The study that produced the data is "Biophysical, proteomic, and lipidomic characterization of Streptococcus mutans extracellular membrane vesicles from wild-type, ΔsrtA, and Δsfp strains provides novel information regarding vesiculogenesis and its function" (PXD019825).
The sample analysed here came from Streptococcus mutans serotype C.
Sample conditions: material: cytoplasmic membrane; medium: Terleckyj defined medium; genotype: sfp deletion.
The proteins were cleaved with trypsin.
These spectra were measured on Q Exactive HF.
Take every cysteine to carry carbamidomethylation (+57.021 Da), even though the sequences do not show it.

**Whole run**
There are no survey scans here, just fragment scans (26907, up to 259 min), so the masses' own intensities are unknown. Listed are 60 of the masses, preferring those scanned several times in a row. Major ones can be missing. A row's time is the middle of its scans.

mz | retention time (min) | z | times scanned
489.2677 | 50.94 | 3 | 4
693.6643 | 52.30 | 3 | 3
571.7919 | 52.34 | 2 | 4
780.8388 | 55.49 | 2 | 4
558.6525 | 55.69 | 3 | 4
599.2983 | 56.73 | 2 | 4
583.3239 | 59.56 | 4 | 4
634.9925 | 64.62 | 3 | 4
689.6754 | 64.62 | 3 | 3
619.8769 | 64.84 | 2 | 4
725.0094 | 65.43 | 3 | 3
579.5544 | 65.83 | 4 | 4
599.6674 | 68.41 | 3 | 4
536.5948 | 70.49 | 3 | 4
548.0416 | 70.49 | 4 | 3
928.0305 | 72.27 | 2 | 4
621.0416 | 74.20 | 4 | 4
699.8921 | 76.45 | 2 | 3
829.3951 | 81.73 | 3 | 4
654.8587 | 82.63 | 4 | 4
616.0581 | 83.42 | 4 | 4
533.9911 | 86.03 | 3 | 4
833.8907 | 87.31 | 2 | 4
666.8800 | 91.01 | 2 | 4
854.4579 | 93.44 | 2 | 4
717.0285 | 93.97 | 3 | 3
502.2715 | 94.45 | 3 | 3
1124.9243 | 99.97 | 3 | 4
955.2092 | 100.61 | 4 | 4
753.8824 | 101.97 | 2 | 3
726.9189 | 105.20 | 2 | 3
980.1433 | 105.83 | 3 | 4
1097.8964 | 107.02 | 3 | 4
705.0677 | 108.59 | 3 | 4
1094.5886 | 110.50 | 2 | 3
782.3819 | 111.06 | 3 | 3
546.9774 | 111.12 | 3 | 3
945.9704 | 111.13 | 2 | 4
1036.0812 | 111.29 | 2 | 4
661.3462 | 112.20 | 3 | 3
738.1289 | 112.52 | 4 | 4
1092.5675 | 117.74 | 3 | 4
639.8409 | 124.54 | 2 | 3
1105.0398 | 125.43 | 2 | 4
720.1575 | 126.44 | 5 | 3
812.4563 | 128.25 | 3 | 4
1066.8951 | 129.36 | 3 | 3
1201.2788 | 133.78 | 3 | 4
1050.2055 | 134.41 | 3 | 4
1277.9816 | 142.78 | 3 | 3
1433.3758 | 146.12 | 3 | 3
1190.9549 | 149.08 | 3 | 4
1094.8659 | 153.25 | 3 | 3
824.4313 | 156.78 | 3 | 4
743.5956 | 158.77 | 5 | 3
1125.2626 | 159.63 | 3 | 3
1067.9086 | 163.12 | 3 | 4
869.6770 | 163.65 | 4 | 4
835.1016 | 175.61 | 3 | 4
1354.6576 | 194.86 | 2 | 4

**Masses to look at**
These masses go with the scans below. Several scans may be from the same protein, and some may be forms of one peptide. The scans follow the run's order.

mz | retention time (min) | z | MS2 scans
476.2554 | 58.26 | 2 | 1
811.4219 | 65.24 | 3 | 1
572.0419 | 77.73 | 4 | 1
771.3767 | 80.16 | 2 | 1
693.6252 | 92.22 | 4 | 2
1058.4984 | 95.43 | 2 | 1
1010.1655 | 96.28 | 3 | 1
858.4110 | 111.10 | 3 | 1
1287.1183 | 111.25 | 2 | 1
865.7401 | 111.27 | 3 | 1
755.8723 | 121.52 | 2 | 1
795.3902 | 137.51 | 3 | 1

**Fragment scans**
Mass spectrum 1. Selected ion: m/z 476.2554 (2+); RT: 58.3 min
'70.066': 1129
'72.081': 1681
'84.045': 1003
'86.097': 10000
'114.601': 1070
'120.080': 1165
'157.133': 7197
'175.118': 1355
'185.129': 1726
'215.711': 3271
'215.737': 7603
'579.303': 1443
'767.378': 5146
Top candidate: ALSTFAWR
ID confidence: very likely
From: Prephenate dehydratase (pheA, A0AAX1K5B8)
Peak assignments:
mz,ion
86.097,imm. L/I
120.080,imm. F
157.133,a2
175.118,y1
185.129,b2
579.303,y4
767.378,y6

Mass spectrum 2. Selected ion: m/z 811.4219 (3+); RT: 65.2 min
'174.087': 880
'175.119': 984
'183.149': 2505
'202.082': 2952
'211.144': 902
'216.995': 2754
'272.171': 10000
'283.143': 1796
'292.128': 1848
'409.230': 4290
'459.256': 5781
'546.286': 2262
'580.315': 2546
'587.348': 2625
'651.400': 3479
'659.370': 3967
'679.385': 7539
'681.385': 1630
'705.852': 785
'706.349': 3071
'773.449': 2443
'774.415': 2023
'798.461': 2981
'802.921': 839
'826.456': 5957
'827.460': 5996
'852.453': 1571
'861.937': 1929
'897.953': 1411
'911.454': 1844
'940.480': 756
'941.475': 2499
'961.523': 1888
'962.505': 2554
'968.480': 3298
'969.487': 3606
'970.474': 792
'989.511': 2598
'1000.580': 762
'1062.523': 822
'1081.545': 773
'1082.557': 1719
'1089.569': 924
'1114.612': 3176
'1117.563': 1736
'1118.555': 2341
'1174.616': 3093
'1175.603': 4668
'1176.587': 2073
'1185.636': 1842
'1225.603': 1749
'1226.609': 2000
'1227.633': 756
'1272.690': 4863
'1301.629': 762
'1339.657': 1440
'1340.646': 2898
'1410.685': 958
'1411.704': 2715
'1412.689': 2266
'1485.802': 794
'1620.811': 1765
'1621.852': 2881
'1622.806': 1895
Top candidate: not identified

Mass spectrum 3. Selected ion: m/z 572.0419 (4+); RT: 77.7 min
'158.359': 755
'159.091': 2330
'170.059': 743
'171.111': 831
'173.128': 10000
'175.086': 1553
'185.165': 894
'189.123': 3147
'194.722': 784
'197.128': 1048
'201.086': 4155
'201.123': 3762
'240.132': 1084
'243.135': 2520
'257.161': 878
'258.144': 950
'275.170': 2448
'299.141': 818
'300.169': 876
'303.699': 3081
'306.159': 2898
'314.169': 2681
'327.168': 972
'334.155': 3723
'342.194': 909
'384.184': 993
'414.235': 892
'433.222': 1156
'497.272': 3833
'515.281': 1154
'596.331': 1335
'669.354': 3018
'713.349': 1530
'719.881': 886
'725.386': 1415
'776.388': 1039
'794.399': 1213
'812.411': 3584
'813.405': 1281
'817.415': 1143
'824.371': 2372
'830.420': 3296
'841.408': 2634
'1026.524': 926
Top candidate: FWVLGDETPTIHLKEEDQK
ID confidence: very likely
From: a variant or close relative of Prephenate dehydratase (pheA, A0AAX1K5B8)
Peak assignments:
mz,ion
159.091,imm. W
257.161,y2-H2O
258.144,y2-NH3
275.170,y2
306.159,a2
334.155,b2
433.222,b3
669.354,y11²⁺
719.881,y12²⁺
776.388,y6
1026.524,y8

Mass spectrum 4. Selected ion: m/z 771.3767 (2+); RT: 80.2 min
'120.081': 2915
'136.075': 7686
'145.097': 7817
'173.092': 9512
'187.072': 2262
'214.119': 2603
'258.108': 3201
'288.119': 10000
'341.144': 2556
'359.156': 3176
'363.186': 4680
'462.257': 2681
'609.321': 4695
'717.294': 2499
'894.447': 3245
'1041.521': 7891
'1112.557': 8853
Top candidate: TADAAAFDAVFVSEK
ID confidence: near certain
From: RNA methyltransferase (IGS65_000165, A0AAX1K2E2)
Peak assignments:
mz,ion
120.081,imm. F
145.097,a2
173.092,b2
187.072,AD internal
214.119,AAA internal
258.108,ADA internal
288.119,b3
341.144,b4-H2O
359.156,b4
363.186,y3
462.257,y4
609.321,y5
894.447,y8
1041.521,y9
1112.557,y10

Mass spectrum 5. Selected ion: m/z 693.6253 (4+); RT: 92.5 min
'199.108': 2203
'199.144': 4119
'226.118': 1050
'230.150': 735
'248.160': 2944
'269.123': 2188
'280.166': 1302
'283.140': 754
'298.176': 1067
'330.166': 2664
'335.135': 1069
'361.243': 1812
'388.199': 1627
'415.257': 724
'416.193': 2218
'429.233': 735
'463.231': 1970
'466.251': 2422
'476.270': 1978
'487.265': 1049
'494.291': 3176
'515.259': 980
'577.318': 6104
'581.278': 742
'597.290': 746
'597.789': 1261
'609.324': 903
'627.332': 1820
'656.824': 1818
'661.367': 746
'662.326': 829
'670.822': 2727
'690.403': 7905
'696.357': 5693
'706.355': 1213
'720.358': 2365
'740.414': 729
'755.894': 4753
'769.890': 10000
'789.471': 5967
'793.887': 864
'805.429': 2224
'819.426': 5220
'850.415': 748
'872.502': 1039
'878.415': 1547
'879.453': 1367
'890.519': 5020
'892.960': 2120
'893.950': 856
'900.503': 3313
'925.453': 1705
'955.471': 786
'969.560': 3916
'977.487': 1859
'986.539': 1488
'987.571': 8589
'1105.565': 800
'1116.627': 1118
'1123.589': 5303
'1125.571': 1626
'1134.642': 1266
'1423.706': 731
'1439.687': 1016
Top candidate: VVYGNKPIDHPGNFVFPTVLTDITK
ID confidence: near certain
From: NAD-dependent succinate-semialdehyde dehydrogenase (IGS65_007430, A0AAX1K196)
Peak assignments:
mz,ion
199.108,PT internal
199.144,b2
230.150,y2-H2O
248.160,y2
269.123,PGN internal
280.166,PTV-H2O internal
298.176,PTV internal
330.166,LTD internal
335.135,YGN internal
361.243,y3
415.257,TVLT internal
416.193,PGNF internal
429.233,VLTD internal
463.231,YGNK internal
476.270,y4
494.291,y9²⁺
515.259,b5-H2O
577.318,y5
627.332,PTVLTD internal
661.367,b6
662.326,PGNFVF internal
690.403,y6
696.357,b13²⁺
740.414,b7-H2O
769.890,b14²⁺
789.471,y7
819.426,b15²⁺
872.502,y8-H2O
890.519,y8
892.960,b16²⁺
969.560,y9-H2O
986.539,b9
987.571,y9
1116.627,y10-H2O
1123.589,b10
1134.642,y10

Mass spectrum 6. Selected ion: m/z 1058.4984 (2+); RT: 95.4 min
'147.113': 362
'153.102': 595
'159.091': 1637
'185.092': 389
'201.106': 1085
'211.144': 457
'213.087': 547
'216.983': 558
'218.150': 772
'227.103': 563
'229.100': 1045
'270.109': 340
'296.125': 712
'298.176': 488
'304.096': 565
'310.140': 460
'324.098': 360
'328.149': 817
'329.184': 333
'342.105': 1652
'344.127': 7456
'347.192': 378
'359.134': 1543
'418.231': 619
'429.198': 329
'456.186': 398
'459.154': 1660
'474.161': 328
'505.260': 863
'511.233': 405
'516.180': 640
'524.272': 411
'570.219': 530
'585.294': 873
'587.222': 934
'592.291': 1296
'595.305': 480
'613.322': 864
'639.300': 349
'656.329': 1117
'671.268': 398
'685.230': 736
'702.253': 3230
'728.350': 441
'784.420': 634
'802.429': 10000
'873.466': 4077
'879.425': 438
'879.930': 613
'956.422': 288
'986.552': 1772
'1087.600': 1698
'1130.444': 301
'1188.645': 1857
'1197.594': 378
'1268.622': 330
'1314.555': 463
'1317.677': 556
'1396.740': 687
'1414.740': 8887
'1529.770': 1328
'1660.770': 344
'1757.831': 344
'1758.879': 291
Top candidate: WGDPMDPETTLAPLSSAEAK
ID confidence: near certain
From: NAD-dependent succinate-semialdehyde dehydrogenase (IGS65_007430, A0AAX1K196)
Peak assignments:
mz,ion
147.113,y1
159.091,imm. W
185.092,DP-CO internal
201.106,PM-CO internal
211.144,PL internal
213.087,DP internal
218.150,y2
227.103,PE internal
229.100,PM internal
270.109,GDP internal
298.176,PLS internal
310.140,PET-H2O internal
328.149,PET internal
329.184,y3-H2O
344.127,DPM internal
347.192,y3
359.134,b3
418.231,y4
429.198,PETT internal
456.186,b4
459.154,DPMD internal
505.260,y5
570.219,PMDPE internal
587.222,b5
592.291,y6
671.268,PMDPET internal
702.253,b6
784.420,y8-H2O
802.429,y8
873.466,y9
879.425,y17²⁺
879.930,y17²⁺ isotope
986.552,y10
1087.600,y11
1130.444,b10
1188.645,y12
1314.555,b12
1317.677,y13
1396.740,y14-H2O
1414.740,y14
1529.770,y15

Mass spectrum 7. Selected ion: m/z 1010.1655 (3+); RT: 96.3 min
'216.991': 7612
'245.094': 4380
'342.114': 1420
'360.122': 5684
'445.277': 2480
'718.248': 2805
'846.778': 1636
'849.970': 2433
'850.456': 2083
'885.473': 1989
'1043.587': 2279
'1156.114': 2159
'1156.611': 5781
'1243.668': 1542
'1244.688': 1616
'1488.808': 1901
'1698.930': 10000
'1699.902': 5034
Top candidate: WGDPM(ox)DPETTLAPLSSAEAKEEVLGQIK
ID confidence: toss-up
From: NAD-dependent succinate-semialdehyde dehydrogenase (IGS65_007430, A0AAX1K196), if the peptide is right
Peak assignments:
mz,ion
245.094,PM(ox) internal
360.122,DPM(ox) internal
445.277,y4
718.248,b6
849.970,y16²⁺
885.473,y17²⁺
1156.114,y22²⁺
1156.611,y22²⁺ isotope
1243.668,y11
1488.808,y14
1698.930,y16

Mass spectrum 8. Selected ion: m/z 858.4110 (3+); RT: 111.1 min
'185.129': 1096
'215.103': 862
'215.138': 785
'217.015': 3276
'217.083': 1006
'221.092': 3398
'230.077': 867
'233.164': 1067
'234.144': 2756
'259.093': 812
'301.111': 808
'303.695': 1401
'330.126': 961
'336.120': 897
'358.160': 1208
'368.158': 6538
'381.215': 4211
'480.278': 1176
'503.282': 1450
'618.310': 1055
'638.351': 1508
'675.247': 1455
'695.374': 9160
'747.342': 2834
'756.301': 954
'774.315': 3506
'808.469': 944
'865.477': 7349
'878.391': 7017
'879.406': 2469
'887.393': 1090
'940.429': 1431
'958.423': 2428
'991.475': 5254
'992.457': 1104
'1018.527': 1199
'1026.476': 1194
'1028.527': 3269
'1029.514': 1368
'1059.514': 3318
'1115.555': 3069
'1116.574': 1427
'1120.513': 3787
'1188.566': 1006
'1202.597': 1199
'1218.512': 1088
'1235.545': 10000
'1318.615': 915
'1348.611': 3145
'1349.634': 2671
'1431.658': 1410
Top candidate: VDTEEEAIALANDSSYGLGGTVFSK
ID confidence: near certain
From: NAD-dependent succinate-semialdehyde dehydrogenase (IGS65_007430, A0AAX1K196)
Peak assignments:
mz,ion
215.103,b2
234.144,y2
301.111,AND internal
330.126,EEA internal
381.215,y3
480.278,y4
638.351,y6
695.374,y7
756.301,b7-H2O
774.315,b7
808.469,y8
865.477,y9
887.393,b8
940.429,b9-H2O
958.423,b9
1028.527,y10
1115.555,y11
1202.597,y12
1431.658,y14

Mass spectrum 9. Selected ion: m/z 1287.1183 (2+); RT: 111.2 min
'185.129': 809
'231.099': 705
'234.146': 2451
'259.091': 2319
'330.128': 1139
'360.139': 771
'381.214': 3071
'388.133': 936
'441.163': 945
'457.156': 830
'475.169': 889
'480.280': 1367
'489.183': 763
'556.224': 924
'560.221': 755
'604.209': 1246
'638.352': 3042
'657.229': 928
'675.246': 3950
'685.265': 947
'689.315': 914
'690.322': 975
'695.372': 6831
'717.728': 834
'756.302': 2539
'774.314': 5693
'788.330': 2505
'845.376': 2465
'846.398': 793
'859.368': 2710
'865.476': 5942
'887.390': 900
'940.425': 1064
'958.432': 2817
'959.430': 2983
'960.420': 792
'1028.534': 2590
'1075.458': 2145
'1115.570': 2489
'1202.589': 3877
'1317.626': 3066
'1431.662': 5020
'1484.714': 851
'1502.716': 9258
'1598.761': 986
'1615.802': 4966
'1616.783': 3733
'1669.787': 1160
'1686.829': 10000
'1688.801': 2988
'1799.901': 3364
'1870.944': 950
The same neutral mass as scan 8, in a different charge state and at about the same time. The peaks in common include that scan's y4, y6, y7, y9, y10, y11, y12 and y14.
Top candidate: VDTEEEAIALANDSSYGLGGTVFSK
ID confidence: near certain
From: NAD-dependent succinate-semialdehyde dehydrogenase (IGS65_007430, A0AAX1K196)
Peak assignments:
mz,ion
185.129,AI internal
231.099,TE internal
234.146,y2
259.091,EE internal
330.128,EEA internal
360.139,TEE internal
381.214,y3
388.133,EEE internal
475.169,DTEE internal
480.280,y4
489.183,TEEE internal
556.224,b5-H2O
638.352,y6
685.265,b6-H2O
695.372,y7
756.302,b7-H2O
774.314,b7
865.476,y9
887.390,b8
940.425,b9-H2O
958.432,b9
959.430,b9 isotope
1028.534,y10
1115.570,y11
1202.589,y12
1317.626,y13
1431.662,y14
1484.714,y15-H2O
1502.716,y15
1598.761,y16-NH3
1615.802,y16
1669.787,y17-NH3
1686.829,y17
1799.901,y18
1870.944,y19

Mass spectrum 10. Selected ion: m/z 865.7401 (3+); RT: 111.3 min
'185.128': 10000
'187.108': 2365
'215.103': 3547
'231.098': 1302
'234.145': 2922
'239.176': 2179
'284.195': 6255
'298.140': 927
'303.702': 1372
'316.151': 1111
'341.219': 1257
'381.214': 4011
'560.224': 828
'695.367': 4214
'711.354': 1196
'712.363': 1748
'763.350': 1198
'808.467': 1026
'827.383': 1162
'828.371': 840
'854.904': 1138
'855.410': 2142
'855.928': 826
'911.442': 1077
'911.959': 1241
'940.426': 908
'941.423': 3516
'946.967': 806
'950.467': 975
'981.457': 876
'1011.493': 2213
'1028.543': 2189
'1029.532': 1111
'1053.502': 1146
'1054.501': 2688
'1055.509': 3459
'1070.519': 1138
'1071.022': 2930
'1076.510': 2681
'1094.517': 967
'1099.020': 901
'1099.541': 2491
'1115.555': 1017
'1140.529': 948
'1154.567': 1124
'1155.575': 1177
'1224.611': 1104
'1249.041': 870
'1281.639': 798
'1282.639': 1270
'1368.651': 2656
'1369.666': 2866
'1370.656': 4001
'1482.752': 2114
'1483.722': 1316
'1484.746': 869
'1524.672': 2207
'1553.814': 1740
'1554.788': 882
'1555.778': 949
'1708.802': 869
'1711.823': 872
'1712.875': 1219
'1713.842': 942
Against scan 9, the neutral mass is about 21.98 Da heavier. The peaks in common include scan 9's y2, y3, y7, y10 and y11. Shifted by that mass: scan 9's y15 to 1524.672, y17 to 1708.802.
Top candidate: VDTEEEAIALANDSSYGLGGTVFSK with a sodium ion in place of a proton (+21.982 Da); the site is not settled
ID confidence: very likely
From: NAD-dependent succinate-semialdehyde dehydrogenase (IGS65_007430, A0AAX1K196)
Peak assignments:
mz,ion
187.108,a2
215.103,b2
234.145,y2
298.140,b3-H2O
316.151,b3
381.214,y3
695.367,y7
808.467,y8
854.904,y17²⁺
855.410,y17²⁺ isotope
911.442,y18²⁺
940.426,b9-H2O
946.967,y19²⁺
1011.493,y20²⁺
1028.543,y10
1053.502,b10-H2O
1115.555,y11
1140.529,y22²⁺
1524.672,y15
1708.802,y17

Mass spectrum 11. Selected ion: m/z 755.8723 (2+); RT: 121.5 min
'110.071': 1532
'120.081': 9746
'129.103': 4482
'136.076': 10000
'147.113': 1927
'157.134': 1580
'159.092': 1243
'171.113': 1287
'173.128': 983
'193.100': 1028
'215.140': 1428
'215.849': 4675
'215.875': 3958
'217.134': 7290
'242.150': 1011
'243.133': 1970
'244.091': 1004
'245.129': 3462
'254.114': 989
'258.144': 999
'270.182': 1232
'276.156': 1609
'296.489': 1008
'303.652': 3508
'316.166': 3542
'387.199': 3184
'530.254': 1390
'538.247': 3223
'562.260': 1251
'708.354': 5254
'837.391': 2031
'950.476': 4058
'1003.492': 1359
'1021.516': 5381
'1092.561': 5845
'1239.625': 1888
Top candidate: SSPFAALEGLFDEK
ID confidence: near certain
From: DUF177 domain-containing protein (IGS65_008995, A0AAX1K2P8)
Peak assignments:
mz,ion
120.081,imm. F
129.103,y1-H2O
147.113,y1
171.113,GL internal
215.140,LE-CO internal
217.134,PF-CO internal
243.133,LE internal
245.129,PF internal
254.114,b3-H2O
258.144,y2-H2O
276.156,y2
316.166,PFA internal
387.199,PFAA internal
538.247,y4
708.354,y6
837.391,y7
950.476,y8
1003.492,y9-H2O
1021.516,y9
1092.561,y10
1239.625,y11

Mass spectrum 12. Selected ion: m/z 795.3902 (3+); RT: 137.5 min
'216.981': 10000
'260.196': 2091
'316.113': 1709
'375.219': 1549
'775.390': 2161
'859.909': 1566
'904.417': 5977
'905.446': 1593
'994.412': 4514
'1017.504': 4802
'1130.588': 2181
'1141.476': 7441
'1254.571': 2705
Top candidate: KDFMDEDLFLILEDDGIDLK
ID confidence: very likely
From: DUF177 domain-containing protein (IGS65_008995, A0AAX1K2P8)
Peak assignments:
mz,ion
260.196,y2
375.219,y3
775.390,y7
904.417,y8
994.412,b8
1017.504,y9
1130.588,y10
1141.476,b9
1254.571,b10

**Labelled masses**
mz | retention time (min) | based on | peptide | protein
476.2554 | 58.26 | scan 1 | ALSTFAWR | pheA
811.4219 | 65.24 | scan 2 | no label | -
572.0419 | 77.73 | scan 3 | FWVLGDETPTIHLKEEDQK | a variant or close relative of pheA
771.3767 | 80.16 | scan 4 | TADAAAFDAVFVSEK | RNA methyltransferase (A0AAX1K2E2)
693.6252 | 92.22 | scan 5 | VVYGNKPIDHPGNFVFPTVLTDITK | NAD-dependent succinate-semialdehyde dehydrogenase (A0AAX1K196)
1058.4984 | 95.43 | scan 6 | WGDPMDPETTLAPLSSAEAK | NAD-dependent succinate-semialdehyde dehydrogenase (A0AAX1K196)
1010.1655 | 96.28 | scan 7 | WGDPM(ox)DPETTLAPLSSAEAKEEVLGQIK (uncertain) | NAD-dependent succinate-semialdehyde dehydrogenase (A0AAX1K196), if the peptide is right
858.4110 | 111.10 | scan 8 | VDTEEEAIALANDSSYGLGGTVFSK | NAD-dependent succinate-semialdehyde dehydrogenase (A0AAX1K196)
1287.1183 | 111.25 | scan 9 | VDTEEEAIALANDSSYGLGGTVFSK | NAD-dependent succinate-semialdehyde dehydrogenase (A0AAX1K196)
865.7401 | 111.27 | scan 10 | VDTEEEAIALANDSSYGLGGTVFSK, carrying a sodium ion in place of a proton (+21.982 Da) at an undetermined site | NAD-dependent succinate-semialdehyde dehydrogenase (A0AAX1K196)
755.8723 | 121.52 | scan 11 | SSPFAALEGLFDEK | DUF177 domain-containing protein (A0AAX1K2P8)
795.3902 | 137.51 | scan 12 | KDFMDEDLFLILEDDGIDLK | DUF177 domain-containing protein (A0AAX1K2P8)

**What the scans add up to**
- Scans 1 and 3: 2 peptides of Prephenate dehydratase (pheA, A0AAX1K5B8) or of its close relatives.
- Scans 5, 6, 8, 9 and 10: 3 peptides of NAD-dependent succinate-semialdehyde dehydrogenase (IGS65_007430, A0AAX1K196). These scans cover residues 293-312, 329-353 and 372-396 of its 458 residues. Scan 7 may belong here too.
- Scans 11 and 12: 2 peptides of DUF177 domain-containing protein (IGS65_008995, A0AAX1K2P8). These scans cover residues 95-114 and 165-178 of its 178 residues.